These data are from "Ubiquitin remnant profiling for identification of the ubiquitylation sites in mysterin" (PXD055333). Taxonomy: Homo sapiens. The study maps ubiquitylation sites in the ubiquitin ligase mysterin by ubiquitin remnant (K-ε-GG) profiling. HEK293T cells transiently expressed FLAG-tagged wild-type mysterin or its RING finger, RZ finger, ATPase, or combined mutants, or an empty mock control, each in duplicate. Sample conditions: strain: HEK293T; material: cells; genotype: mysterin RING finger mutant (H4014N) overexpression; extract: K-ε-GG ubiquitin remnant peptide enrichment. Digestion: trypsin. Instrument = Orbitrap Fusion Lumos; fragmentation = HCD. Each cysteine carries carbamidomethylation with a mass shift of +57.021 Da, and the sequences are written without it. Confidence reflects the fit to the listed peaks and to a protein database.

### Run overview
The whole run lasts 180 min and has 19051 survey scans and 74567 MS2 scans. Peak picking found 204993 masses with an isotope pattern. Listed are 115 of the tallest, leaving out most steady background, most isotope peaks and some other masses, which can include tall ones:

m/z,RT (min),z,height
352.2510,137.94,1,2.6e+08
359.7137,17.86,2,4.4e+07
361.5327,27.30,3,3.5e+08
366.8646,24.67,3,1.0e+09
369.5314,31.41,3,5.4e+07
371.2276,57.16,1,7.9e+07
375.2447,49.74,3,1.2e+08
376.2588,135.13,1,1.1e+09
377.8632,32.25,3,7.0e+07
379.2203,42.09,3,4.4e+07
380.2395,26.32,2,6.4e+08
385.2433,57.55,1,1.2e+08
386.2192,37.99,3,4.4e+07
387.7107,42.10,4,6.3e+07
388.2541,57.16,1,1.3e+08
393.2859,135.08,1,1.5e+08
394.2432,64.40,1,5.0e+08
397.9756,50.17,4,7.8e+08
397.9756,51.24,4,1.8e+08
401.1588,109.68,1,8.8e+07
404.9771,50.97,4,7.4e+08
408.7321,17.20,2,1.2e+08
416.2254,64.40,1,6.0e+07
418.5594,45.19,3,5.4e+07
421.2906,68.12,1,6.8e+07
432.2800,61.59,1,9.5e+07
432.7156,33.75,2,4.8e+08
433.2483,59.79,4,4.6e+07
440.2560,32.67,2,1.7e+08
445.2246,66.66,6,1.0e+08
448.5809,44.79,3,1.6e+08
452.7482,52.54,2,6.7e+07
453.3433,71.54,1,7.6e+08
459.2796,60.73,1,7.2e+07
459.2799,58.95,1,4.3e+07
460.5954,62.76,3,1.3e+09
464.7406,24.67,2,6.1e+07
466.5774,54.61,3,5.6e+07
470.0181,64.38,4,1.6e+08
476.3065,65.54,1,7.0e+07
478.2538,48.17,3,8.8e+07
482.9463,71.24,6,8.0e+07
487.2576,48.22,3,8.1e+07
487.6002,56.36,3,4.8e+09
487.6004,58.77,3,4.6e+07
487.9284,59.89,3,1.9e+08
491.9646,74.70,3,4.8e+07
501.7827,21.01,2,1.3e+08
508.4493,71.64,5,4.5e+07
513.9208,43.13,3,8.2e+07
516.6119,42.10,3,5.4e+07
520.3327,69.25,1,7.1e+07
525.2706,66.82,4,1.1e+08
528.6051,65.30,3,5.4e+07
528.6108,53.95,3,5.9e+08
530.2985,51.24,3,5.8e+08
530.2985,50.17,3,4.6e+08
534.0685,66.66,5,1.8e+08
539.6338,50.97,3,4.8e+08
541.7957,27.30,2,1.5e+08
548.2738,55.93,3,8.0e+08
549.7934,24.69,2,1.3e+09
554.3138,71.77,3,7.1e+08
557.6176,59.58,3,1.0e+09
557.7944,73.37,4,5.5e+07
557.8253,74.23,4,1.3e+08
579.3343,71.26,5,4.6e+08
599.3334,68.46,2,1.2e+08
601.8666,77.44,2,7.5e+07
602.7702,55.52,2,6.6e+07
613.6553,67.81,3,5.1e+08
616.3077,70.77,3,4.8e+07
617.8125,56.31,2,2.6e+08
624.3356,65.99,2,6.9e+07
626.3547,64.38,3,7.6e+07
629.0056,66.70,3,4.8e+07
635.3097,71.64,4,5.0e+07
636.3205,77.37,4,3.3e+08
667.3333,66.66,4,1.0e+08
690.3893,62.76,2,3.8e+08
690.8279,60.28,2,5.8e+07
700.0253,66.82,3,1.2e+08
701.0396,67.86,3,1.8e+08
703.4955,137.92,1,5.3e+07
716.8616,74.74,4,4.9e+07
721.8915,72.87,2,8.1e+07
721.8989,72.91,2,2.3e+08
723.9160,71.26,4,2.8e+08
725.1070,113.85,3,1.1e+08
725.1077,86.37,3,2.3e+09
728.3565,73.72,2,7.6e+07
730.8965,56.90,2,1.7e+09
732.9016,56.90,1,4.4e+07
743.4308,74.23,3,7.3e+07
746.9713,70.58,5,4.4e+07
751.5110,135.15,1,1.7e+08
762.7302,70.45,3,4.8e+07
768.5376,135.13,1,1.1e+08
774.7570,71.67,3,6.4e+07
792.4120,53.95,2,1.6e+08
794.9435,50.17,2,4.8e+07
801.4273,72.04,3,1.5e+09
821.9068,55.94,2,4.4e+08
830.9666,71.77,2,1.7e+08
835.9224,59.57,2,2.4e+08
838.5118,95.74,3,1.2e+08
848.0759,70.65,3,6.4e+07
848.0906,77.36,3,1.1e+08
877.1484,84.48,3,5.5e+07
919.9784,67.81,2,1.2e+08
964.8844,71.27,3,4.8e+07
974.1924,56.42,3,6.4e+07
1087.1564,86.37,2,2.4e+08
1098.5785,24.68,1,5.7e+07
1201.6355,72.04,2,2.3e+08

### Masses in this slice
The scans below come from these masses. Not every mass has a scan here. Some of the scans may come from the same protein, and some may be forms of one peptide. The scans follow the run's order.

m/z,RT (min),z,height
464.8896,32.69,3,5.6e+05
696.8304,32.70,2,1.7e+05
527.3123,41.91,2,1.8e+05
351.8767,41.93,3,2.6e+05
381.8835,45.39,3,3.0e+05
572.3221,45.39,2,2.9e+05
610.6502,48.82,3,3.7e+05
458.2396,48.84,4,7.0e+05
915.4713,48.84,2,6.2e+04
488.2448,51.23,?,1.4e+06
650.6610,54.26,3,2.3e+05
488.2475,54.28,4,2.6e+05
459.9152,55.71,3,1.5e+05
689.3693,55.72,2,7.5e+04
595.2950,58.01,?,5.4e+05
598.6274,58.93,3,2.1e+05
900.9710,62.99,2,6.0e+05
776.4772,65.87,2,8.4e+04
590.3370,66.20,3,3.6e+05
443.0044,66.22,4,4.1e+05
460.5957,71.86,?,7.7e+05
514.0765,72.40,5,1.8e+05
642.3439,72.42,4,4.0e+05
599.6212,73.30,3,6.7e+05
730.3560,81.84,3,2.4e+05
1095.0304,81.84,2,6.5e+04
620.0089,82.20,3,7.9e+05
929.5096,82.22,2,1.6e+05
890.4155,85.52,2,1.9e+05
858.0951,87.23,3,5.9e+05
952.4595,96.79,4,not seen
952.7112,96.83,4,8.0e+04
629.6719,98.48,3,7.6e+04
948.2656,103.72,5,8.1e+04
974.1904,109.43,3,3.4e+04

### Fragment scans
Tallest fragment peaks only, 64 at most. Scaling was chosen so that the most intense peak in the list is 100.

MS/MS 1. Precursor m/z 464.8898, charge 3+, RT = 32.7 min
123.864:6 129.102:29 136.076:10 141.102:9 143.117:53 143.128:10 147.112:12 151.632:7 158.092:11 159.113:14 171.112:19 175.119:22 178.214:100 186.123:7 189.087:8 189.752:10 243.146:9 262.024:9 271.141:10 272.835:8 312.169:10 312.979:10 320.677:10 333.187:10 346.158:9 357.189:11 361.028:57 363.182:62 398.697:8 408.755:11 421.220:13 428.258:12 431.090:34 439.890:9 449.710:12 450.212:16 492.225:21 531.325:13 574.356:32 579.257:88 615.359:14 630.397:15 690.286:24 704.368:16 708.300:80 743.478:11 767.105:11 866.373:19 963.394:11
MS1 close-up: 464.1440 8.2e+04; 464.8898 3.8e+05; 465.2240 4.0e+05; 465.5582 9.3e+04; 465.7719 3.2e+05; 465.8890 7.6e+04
Peptide candidates: {"AVK(+114.04)NSAESEGMR": 0.99}
Source protein: Xaa-Pro aminopeptidase 1 (XPNPEP1, Q9NQW7)
Peak assignments:
143.117: a2
158.092: y1-NH3
171.112: b2
175.119: y1
346.158: y3-NH3
357.189: int K(+114.04)N
363.182: y3
398.697: b7-H2O++
492.225: y4
579.257: y5
690.286: y6-H2O
708.300: y6
866.373: y8
963.394: y9-NH3

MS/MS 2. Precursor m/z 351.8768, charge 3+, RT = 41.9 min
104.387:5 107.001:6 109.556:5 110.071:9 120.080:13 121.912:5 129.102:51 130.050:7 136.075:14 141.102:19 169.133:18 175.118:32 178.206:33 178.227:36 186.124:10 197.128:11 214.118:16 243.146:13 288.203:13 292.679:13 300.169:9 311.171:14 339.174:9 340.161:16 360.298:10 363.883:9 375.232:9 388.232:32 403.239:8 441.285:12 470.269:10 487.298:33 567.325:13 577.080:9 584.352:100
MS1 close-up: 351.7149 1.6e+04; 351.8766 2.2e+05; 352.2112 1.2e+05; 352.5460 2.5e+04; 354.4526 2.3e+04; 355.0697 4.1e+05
Peptide candidates: {"K(+114.04)NLPVNVR": 0.98}
Source protein: Cysteine-rich hydrophobic domain-containing protein 2 (CHIC2, Q9UKJ5)
Peak assignments:
169.133: int PV-CO
175.118: y1
186.124: int VN-CO
197.128: int PV
214.118: int VN
292.679: y5++
311.171: int PVN
339.174: b2-H2O
340.161: b2-NH3
388.232: y3
470.269: b3
487.298: y4
567.325: b4
584.352: y5

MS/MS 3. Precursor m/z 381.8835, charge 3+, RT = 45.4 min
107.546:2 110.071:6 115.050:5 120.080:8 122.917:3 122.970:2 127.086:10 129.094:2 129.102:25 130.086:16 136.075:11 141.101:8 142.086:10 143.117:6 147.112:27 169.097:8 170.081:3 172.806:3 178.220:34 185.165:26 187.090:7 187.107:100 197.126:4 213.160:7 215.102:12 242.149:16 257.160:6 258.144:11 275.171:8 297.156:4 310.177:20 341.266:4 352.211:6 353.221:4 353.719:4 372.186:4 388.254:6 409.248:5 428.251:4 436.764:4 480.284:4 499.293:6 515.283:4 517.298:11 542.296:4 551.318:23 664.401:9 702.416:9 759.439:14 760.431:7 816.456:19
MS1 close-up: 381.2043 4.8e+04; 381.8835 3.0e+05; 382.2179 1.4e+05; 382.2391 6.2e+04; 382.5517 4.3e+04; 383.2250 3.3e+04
Peptide candidates: {"DVIGK(+114.04)ELQK": 0.99}
Source protein: Xaa-Pro aminopeptidase 1 (XPNPEP1, Q9NQW7)
Peak assignments:
129.102: y1-H2O
130.086: y1-NH3
147.112: y1
185.165: int VI-CO
187.107: a2
213.160: int VI
215.102: b2
242.149: int LQ
257.160: y2-H2O
258.144: y2-NH3
275.171: y2
310.177: b3-H2O
372.186: int K(+114.04)E
388.254: y3
499.293: y4-H2O
517.298: y4
542.296: int IGK(+114.04)E
759.439: y5
816.456: y6

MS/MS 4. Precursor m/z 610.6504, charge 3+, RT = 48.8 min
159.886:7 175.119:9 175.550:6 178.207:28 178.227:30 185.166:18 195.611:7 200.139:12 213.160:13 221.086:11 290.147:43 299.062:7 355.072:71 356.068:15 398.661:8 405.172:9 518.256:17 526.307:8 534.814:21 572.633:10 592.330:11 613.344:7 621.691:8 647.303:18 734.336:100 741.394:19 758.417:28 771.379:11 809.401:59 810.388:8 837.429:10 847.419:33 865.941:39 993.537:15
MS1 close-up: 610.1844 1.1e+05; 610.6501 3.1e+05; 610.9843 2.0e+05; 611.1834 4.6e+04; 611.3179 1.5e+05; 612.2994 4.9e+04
Peptide candidates: {"VLERDQK(+114.04)LSELDDR": 0.99}
Source protein: Vesicle-associated membrane protein 3 (VAMP3, Q15836) (or a close relative)
Peak assignments:
175.119: y1
185.166: a2
213.160: b2
290.147: y2
405.172: y3
518.256: y4
592.330: b9++
647.303: y5
734.336: y6
741.394: b6
809.401: y12++
847.419: y7
865.941: y13++

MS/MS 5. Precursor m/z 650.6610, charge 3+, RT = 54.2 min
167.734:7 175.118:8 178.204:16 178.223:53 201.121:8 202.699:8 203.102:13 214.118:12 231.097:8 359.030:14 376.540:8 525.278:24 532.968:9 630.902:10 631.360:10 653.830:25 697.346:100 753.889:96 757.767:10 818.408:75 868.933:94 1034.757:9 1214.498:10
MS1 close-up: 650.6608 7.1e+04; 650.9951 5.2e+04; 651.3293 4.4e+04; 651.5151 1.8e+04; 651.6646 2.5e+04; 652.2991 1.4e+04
Peptide candidates: {"GGVTEISAADK(+114.04)AEEFRR": 0.90}
Source protein: Xaa-Pro aminopeptidase 1 (XPNPEP1, Q9NQW7)
Peak assignments:
175.118: y1
201.121: int VT
203.102: int TE-CO
214.118: b3
231.097: int TE
525.278: y7++
653.830: y10++
697.346: y11++
753.889: y12++
818.408: y13++
868.933: y14++

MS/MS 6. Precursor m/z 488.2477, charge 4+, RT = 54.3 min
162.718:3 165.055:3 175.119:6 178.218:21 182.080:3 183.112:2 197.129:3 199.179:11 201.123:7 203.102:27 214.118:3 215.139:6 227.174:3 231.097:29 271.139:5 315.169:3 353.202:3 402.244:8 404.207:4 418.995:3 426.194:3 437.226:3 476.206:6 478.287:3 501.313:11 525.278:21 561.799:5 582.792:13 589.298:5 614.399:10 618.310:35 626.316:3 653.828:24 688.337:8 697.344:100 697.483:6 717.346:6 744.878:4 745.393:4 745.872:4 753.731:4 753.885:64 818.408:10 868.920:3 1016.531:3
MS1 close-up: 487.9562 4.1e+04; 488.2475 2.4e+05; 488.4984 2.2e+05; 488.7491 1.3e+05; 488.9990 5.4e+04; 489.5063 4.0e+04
Same neutral mass as scan 5, at another charge and at about the same time. Shared peaks include scan 5's b3, y1, y7++, y10++, y11++, y12++ and y13++.
Peptide candidates: {"GGVTEISAADK(+114.04)AEEFRR": 0.99}
Source protein: Xaa-Pro aminopeptidase 1 (XPNPEP1, Q9NQW7)
Peak assignments:
175.119: y1
183.112: int VT-H2O
201.123: int VT
203.102: int TE-CO
214.118: b3
231.097: int TE
315.169: b4
404.207: y6++
426.194: b5-H2O
478.287: y3
525.278: y7++
582.792: y8++
618.310: y9++
626.316: b7-H2O
653.828: y10++
688.337: y11-H2O++
697.344: y11++
744.878: y12-H2O++
753.885: y12++
818.408: y13++

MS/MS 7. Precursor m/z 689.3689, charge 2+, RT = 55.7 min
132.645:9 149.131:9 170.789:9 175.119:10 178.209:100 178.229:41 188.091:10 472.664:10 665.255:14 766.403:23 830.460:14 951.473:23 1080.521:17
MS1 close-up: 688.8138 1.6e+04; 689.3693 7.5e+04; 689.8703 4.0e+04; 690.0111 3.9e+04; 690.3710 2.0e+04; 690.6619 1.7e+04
Peptide candidates: {"ALIEGQFMAK(+114.04)R": 0.90}
Source protein: Xylulose kinase (XYLB, O75191)
Peak assignments:
175.119: y1
766.403: y5
951.473: y7
1080.521: y8

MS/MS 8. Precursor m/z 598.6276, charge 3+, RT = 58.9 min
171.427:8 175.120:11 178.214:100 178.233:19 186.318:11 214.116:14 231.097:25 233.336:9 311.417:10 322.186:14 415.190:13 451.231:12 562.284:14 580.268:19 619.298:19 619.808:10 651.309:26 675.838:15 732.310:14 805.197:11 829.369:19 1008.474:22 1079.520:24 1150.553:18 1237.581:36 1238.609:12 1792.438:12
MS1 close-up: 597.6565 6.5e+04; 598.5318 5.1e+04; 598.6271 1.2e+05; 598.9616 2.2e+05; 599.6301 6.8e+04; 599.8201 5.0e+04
Against scan 5, this peptide measures about 156.10 Da lighter. The peaks in common include that scan's b3 and y1. Moved by the same mass, divided by the ion's charge: scan 5's y11++ to 619.298 (y10++ here), y12++ to 675.838 (y11++ here).
Peptide candidates: {"GGVTEISAADK(+114.04)AEEFR": 0.99}
Source protein: Xaa-Pro aminopeptidase 1 (XPNPEP1, Q9NQW7)
Peak assignments:
175.120: y1
214.116: b3
231.097: int TE
322.186: y2
451.231: y3
580.268: y4
619.298: y10++
651.309: y5
675.838: y11++
1008.474: y7
1079.520: y8
1150.553: y9
1237.581: y10

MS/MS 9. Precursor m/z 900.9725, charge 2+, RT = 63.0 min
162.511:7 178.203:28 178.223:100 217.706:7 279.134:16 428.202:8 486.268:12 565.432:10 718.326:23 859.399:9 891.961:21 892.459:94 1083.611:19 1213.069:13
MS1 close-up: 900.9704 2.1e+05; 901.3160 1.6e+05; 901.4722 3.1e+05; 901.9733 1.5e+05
Peptide candidates: {"RSIEK(+114.04)LLEWENNR": 0.60}
Source protein: Cysteine-rich hydrophobic domain-containing protein 2 (CHIC2, Q9UKJ5), if the peptide is right
Peak assignments:
486.268: b4
718.326: y5
891.961: p-H2O++
892.459: p-NH3++
1083.611: b8

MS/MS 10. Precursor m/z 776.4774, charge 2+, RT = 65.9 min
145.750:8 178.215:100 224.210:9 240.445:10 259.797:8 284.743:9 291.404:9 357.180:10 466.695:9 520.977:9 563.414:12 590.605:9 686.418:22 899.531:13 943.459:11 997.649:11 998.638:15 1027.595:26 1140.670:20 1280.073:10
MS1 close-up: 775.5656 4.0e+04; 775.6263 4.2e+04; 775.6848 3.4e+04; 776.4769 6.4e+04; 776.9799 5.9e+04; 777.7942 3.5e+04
Peptide candidates: {"IENVVLVVPVK(+114.04)TK": 0.80, "IENVVLVVPVKTK(+114.04)": 0.10}
These differ only in where the modification sits.
Source protein: Xaa-Pro aminopeptidase 1 (XPNPEP1, Q9NQW7)
Peak assignments for the first candidate:
357.180: b3
686.418: y5
997.649: y8

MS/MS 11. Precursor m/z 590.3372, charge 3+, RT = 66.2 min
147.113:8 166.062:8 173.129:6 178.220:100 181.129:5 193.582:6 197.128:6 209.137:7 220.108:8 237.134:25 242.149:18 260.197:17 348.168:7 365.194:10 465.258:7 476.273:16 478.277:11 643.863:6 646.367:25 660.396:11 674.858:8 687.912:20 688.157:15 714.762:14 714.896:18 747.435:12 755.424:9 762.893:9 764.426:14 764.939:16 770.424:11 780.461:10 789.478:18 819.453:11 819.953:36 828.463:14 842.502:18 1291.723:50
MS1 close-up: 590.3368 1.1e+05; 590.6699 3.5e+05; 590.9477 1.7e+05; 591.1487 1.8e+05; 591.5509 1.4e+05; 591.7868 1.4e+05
Peptide candidates: {"IQVHPYK(+114.04)SILSELK": 0.99}
Source protein: Xaa-Pro aminopeptidase 1 (XPNPEP1, Q9NQW7)
Peak assignments:
147.113: y1
237.134: int VH
242.149: b2
260.197: y2
365.194: int QVH
476.273: y4
478.277: b4
646.367: y10++
714.896: y11++
755.424: y12-H2O++
764.426: y12++
789.478: y7
819.453: y13-H2O++
819.953: y13-NH3++
828.463: y13++
1291.723: y10

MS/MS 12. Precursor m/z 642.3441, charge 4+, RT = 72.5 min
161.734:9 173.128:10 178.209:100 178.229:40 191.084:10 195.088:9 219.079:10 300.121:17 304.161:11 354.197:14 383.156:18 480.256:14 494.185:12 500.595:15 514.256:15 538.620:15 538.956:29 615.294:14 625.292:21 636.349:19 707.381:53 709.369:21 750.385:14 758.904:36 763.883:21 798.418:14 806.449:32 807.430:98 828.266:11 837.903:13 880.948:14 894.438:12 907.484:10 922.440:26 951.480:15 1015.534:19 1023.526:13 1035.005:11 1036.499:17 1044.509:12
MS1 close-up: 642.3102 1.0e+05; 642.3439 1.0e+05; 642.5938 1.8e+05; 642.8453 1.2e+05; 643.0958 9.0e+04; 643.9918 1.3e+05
Peptide candidates: {"GHIAVSAAVFPTGTK(+114.04)GHLLDSFAR": 0.90}
Source protein: Xaa-Pro aminopeptidase 1 (XPNPEP1, Q9NQW7)
Peak assignments:
195.088: b2
354.197: b8++
480.256: y4
538.620: y14+++
538.956: y14+++ isotope
636.349: b7
707.381: b8
750.385: y13-NH3++
758.904: y13++
798.418: y14-H2O++
806.449: b9
807.430: y14++
880.948: y15++
1015.534: y9

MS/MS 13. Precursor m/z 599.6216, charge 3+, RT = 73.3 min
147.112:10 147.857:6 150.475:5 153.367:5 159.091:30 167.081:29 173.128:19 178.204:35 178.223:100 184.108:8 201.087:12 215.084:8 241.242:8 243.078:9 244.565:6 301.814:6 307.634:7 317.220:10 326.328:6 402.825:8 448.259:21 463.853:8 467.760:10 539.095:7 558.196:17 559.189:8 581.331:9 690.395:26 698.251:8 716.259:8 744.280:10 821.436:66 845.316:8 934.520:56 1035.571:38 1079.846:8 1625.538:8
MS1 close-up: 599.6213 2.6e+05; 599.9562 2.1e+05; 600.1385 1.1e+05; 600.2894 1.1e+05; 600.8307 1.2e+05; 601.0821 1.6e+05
Peptide candidates: {"QMDSNWTLMK(+114.04)MGLK": 0.99}
Source protein: Xaa-Pro aminopeptidase 1 (XPNPEP1, Q9NQW7)
Peak assignments:
147.112: y1
159.091: imm. W
243.078: b2-NH3
317.220: y3
448.259: y4
467.760: y7++
558.196: b5-H2O
690.395: y5
744.280: b6-H2O
821.436: y6
845.316: b7-H2O
934.520: y7
1035.571: y8

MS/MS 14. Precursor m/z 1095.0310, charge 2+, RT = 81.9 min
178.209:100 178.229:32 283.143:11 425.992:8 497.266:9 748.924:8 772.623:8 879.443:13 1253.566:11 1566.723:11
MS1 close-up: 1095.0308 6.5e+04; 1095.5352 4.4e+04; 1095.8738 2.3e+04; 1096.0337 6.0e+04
Peptide candidates: {"YFLQAAK(+114.04)QMDSNWTLMK": 0.60}
Source protein: Xaa-Pro aminopeptidase 1 (XPNPEP1, Q9NQW7), if the peptide is right
Peak assignments:
283.143: a2
879.443: y7
1253.566: y10
1566.723: y12

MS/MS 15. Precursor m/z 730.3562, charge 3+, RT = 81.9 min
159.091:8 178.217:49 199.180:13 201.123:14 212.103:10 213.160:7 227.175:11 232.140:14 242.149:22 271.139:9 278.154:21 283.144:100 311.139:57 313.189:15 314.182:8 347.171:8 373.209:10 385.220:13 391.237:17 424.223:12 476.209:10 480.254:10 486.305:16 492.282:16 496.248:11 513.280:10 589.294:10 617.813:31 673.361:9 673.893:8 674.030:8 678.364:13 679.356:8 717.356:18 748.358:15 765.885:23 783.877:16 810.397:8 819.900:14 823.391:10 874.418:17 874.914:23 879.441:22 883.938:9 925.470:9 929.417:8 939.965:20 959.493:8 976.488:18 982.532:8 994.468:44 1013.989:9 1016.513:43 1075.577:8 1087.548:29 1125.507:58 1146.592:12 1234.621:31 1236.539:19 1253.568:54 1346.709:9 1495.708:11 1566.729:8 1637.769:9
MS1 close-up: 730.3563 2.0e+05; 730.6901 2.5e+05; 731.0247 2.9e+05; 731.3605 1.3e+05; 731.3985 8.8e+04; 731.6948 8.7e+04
Peptide candidates: {"YFLQAAK(+114.04)QMDSNWTLMK": 0.99}
Source protein: Xaa-Pro aminopeptidase 1 (XPNPEP1, Q9NQW7)
Peak assignments:
159.091: imm. W
242.149: int LQ
271.139: int QAA
278.154: y2
283.144: a2
311.139: b2
313.189: int LQA
314.182: int AK(+114.04)
385.220: int AAK(+114.04)
391.237: y3
424.223: b3
492.282: y4
513.280: int QAAK(+114.04)
589.294: b9-H2O++
678.364: y5
748.358: y11++
783.877: y12++
810.397: y13-H2O++
874.418: y14-H2O++
874.914: y14-NH3++
879.441: y7
939.965: y15++
994.468: y8
1125.507: y9
1236.539: y10-NH3
1253.568: y10
1495.708: y11
1566.729: y12
1637.769: y13

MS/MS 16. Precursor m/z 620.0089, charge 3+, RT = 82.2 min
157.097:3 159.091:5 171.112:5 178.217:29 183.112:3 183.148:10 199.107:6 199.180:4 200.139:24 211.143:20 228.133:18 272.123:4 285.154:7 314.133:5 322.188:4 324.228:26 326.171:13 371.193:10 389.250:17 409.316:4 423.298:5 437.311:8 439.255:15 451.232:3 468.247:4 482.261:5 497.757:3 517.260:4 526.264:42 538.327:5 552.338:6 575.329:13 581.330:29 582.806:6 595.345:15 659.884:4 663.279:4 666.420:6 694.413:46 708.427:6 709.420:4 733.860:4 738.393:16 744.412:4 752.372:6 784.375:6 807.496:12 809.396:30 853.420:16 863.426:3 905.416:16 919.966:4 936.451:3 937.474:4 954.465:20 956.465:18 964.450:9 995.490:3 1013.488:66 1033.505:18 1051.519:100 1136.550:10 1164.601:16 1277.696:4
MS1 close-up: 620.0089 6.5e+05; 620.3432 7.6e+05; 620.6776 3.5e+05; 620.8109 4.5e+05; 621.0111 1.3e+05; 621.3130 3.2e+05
Peptide candidates: {"VGVDPLIIPTDYWK(+114.04)K": 0.90, "VGVDPLIIPTDYWKK(+114.04)": 0.05}
These differ only in where the modification sits.
Source protein: Xaa-Pro aminopeptidase 1 (XPNPEP1, Q9NQW7)
Peak assignments for the first candidate:
157.097: b2
159.091: imm. W
171.112: int PT-CO
183.148: int PL-CO
199.107: int PT
211.143: int PL
272.123: int GVD
314.133: int PTD
324.228: int PLI
326.171: int DPL
371.193: b4
389.250: y2
437.311: int PLII
439.255: int DPLI
468.247: b5
517.260: y7-H2O++
526.264: y7++
575.329: y3
581.330: b6
582.806: y8++
663.279: int PTDYW
666.420: a7
694.413: b7
738.393: y4
744.412: y11++
807.496: b8
853.420: y5
905.416: int PTDYWK(+114.04)
936.451: y6-H2O
954.465: y6
1033.505: y7-H2O
1051.519: y7
1164.601: y8
1277.696: y9
Another precursor seems to contribute: NLGFGMGIEFR/2 at m/z 620.81, with b2 228.133, b3 285.154, y2 322.188, y3 451.232, y6 752.372, y7 809.396, y8 956.465, y9 1013.488

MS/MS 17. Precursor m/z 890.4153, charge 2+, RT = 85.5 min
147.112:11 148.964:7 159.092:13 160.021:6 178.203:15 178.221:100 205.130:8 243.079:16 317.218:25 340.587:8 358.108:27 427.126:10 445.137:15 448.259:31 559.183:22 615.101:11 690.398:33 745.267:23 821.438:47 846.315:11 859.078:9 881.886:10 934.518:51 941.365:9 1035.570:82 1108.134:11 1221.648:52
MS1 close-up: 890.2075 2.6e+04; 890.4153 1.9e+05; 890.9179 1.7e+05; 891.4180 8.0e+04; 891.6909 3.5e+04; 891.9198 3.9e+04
Relative to scan 13, this peptide measures about 17.03 Da lighter. Recurring here: that scan's y1, y3, y4, y5, y6, y7 and y8.
Peptide candidates: {"(-17.03)-QMDSNWTLMK(+114.04)MGLK": 0.99}
Source protein: Xaa-Pro aminopeptidase 1 (XPNPEP1, Q9NQW7)
Peak assignments:
147.112: y1
159.092: imm. W
243.079: b2
317.218: y3
358.108: b3
427.126: b4-H2O
445.137: b4
448.259: y4
559.183: b5
690.398: y5
745.267: b6
821.438: y6
846.315: b7
934.518: y7
1035.570: y8
1221.648: y9

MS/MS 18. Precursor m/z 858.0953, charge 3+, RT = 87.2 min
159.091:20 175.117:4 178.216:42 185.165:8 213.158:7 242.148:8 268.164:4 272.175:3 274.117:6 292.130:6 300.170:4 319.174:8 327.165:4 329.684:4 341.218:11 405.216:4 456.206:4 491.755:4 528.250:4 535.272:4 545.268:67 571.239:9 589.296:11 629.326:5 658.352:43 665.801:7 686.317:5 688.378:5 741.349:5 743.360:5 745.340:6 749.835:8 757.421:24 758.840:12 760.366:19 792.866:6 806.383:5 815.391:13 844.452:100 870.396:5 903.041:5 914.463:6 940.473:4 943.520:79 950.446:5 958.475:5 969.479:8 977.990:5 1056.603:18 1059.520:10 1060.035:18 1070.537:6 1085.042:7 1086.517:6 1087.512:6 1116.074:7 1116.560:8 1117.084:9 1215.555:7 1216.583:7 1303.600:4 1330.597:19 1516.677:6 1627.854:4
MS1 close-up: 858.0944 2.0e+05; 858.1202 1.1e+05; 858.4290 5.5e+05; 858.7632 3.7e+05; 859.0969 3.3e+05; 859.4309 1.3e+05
Peptide candidates: {"MGLK(+114.04)DTPTQEDWLVSVLPEGSR": 0.99}
Source protein: Xaa-Pro aminopeptidase 1 (XPNPEP1, Q9NQW7)
Peak assignments:
159.091: imm. W
175.117: y1
185.165: int LV-CO
213.158: int LV
272.175: int WL-CO
300.170: int WL
319.174: y3
327.165: int PTQ
329.684: y6++
456.206: int PTQE
545.268: y5
571.239: int PTQED
658.352: y6
665.801: b11++
749.835: b12-H2O++
757.421: y7
758.840: b12++
760.366: b6
806.383: b13-H2O++
815.391: b13++
844.452: y8
943.520: y9
958.475: b8
1056.603: y10
1086.517: b9
1087.512: b9 isotope
1215.555: b10
1330.597: b11
1516.677: b12

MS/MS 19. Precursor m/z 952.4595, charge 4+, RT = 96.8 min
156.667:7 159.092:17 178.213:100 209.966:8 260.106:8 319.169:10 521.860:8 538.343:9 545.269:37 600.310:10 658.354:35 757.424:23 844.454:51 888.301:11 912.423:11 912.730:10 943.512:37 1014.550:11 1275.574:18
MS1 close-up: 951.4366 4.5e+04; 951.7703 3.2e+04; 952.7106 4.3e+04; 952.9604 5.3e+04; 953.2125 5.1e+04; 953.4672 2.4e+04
Peptide candidates: {"QMDSNWTLMKMGLK(+114.04)DTPTQEDWLVSVLPEGSR": 0.30, "QMDSNWTLMK(+114.04)MGLKDTPTQEDWLVSVLPEGSR": 0.30}
These differ only in where the modification sits.
Source protein: Xaa-Pro aminopeptidase 1 (XPNPEP1, Q9NQW7), if the peptide is right
Peak assignments for the first candidate:
159.092: imm. W
260.106: b2
319.169: y3
545.269: y5
658.354: y6
757.424: y7
844.454: y8
943.512: y9

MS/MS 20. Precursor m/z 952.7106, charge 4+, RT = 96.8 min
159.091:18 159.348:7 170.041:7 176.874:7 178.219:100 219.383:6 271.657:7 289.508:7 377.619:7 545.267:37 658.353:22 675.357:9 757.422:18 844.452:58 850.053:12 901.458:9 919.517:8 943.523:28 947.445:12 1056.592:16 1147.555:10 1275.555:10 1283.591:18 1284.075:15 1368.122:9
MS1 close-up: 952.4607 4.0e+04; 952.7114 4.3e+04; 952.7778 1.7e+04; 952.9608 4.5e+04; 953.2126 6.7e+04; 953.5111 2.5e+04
Peptide candidates: {"QMDSNWTLMKMGLK(+114.04)DTPTQEDWLVSVLPEGSR via the M+1 peak": 0.35, "QMDSNWTLMK(+114.04)MGLKDTPTQEDWLVSVLPEGSR via the M+1 peak": 0.20}
These differ only in where the modification sits.
Source protein: Xaa-Pro aminopeptidase 1 (XPNPEP1, Q9NQW7), if the peptide is right
Peak assignments for the first candidate:
159.091: imm. W
545.267: y5
658.353: y6
757.422: y7
844.452: y8
943.523: y9
947.445: b15++

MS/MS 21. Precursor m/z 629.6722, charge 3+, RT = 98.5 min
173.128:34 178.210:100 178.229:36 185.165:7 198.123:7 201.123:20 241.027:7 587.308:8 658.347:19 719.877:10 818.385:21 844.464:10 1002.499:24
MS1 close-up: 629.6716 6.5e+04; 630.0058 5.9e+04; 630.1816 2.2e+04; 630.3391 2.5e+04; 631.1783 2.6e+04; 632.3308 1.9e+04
Peptide candidates: {"SILSELK(+114.04)ALCADLSPR": 0.90}
Source protein: Xaa-Pro aminopeptidase 1 (XPNPEP1, Q9NQW7)
Peak assignments:
173.128: a2
201.123: b2
587.308: y5
658.347: y6
818.385: y7
1002.499: y9

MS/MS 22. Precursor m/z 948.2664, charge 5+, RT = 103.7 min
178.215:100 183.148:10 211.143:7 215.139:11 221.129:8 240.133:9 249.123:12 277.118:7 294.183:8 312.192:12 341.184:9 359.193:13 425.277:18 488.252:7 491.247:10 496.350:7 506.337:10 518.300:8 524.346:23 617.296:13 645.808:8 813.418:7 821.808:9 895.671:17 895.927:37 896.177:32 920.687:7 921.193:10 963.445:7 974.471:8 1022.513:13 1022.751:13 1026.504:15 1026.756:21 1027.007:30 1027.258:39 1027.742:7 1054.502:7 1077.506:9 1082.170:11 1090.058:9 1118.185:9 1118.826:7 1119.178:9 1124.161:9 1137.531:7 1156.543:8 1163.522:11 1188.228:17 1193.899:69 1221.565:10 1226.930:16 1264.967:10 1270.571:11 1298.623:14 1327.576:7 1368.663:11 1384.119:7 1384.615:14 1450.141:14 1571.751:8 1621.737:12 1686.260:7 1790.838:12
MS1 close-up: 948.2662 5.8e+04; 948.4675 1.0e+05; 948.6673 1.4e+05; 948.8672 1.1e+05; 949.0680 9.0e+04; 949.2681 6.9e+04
Peptide candidates: {"GSLTFEPLTLVPIQTK(+114.04)MIDVDSLTDKECDWLNNYHLTCR": 0.40, "GSLTFEPLTLVPIQTKMIDVDSLTDK(+114.04)ECDWLNNYHLTCR": 0.20}
These differ only in where the modification sits.
Source protein: Xaa-Pro aminopeptidase 1 (XPNPEP1, Q9NQW7), if the peptide is right
Peak assignments for the first candidate:
240.133: b3-H2O
341.184: b4-H2O
359.193: b4
488.252: b5-H2O
617.296: b6-H2O
963.445: y7
1077.506: y8
1193.899: y28+++
1226.930: y29+++
1327.576: y21++
1384.119: y22++
1384.615: y22++ isotope

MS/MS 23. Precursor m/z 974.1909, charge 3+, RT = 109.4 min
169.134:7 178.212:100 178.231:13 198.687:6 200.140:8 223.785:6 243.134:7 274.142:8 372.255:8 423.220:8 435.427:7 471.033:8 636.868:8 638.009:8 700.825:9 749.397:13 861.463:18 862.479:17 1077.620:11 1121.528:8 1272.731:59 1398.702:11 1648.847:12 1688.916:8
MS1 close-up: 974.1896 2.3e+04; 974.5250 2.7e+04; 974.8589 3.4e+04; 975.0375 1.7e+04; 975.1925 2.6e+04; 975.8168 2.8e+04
Peptide candidates: {"GTGK(+114.04)WTAISALEYGVPVTLIGEAVFAR": 0.60}
Source protein: 6-phosphogluconate dehydrogenase, decarboxylating (PGD, P52209), if the peptide is right
Peak assignments:
636.868: y12++
749.397: y7
862.479: y8
1272.731: y12
1648.847: b15

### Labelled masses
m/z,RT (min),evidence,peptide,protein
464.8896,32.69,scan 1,AVK(+114.04)NSAESEGMR,XPNPEP1
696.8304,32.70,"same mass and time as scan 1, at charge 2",AVK(+114.04)NSAESEGMR,XPNPEP1
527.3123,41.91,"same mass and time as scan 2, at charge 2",K(+114.04)NLPVNVR,CHIC2
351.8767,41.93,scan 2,K(+114.04)NLPVNVR,CHIC2
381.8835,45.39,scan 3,DVIGK(+114.04)ELQK,XPNPEP1
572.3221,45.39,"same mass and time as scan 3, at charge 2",DVIGK(+114.04)ELQK,XPNPEP1
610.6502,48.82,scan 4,VLERDQK(+114.04)LSELDDR,VAMP3 (or a close relative)
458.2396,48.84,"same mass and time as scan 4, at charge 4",VLERDQK(+114.04)LSELDDR,VAMP3 (or a close relative)
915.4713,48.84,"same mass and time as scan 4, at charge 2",VLERDQK(+114.04)LSELDDR,VAMP3 (or a close relative)
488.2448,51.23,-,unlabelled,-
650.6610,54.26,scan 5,GGVTEISAADK(+114.04)AEEFRR,XPNPEP1
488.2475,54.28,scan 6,GGVTEISAADK(+114.04)AEEFRR,XPNPEP1
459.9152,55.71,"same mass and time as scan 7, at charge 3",ALIEGQFMAK(+114.04)R,XYLB
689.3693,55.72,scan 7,ALIEGQFMAK(+114.04)R,XYLB
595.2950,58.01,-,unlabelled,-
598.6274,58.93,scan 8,GGVTEISAADK(+114.04)AEEFR,XPNPEP1
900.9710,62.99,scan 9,RSIEK(+114.04)LLEWENNR (uncertain),"CHIC2, if the peptide is right"
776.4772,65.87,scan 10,IENVVLVVPVK(+114.04)TK (site uncertain),XPNPEP1
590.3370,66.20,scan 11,IQVHPYK(+114.04)SILSELK,XPNPEP1
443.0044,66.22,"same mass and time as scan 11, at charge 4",IQVHPYK(+114.04)SILSELK,XPNPEP1
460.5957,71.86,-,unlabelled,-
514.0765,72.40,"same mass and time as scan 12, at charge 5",GHIAVSAAVFPTGTK(+114.04)GHLLDSFAR,XPNPEP1
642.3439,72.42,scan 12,GHIAVSAAVFPTGTK(+114.04)GHLLDSFAR,XPNPEP1
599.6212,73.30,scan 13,QMDSNWTLMK(+114.04)MGLK,XPNPEP1
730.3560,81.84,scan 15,YFLQAAK(+114.04)QMDSNWTLMK,XPNPEP1
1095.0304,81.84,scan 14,YFLQAAK(+114.04)QMDSNWTLMK (uncertain),"XPNPEP1, if the peptide is right"
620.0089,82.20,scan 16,VGVDPLIIPTDYWK(+114.04)K (site uncertain),XPNPEP1
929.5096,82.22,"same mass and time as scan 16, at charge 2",VGVDPLIIPTDYWK(+114.04)K (site uncertain),XPNPEP1
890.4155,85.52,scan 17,(-17.03)-QMDSNWTLMK(+114.04)MGLK,XPNPEP1
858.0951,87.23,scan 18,MGLK(+114.04)DTPTQEDWLVSVLPEGSR,XPNPEP1
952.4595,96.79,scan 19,QMDSNWTLMKMGLK(+114.04)DTPTQEDWLVSVLPEGSR (only a guess),"XPNPEP1, if the peptide is right"
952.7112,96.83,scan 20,QMDSNWTLMKMGLK(+114.04)DTPTQEDWLVSVLPEGSR via the M+1 peak (only a guess),"XPNPEP1, if the peptide is right"
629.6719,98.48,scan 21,SILSELK(+114.04)ALCADLSPR,XPNPEP1
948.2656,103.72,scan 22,GSLTFEPLTLVPIQTK(+114.04)MIDVDSLTDKECDWLNNYHLTCR (only a guess),"XPNPEP1, if the peptide is right"
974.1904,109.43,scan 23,GTGK(+114.04)WTAISALEYGVPVTLIGEAVFAR (uncertain),"PGD, if the peptide is right"

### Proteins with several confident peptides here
- Scans 1, 3, 5, 6, 8, 10, 11, 12, 13, 15, 16, 17, 18 and 21: 12 peptides of Xaa-Pro aminopeptidase 1 (XPNPEP1, Q9NQW7). These scans cover residues 78-131, 263-285, 320-331, 355-371, 450-473, 536-548 and 594-602 of its 623 residues. Scans 14, 19, 20 and 22 may belong here too.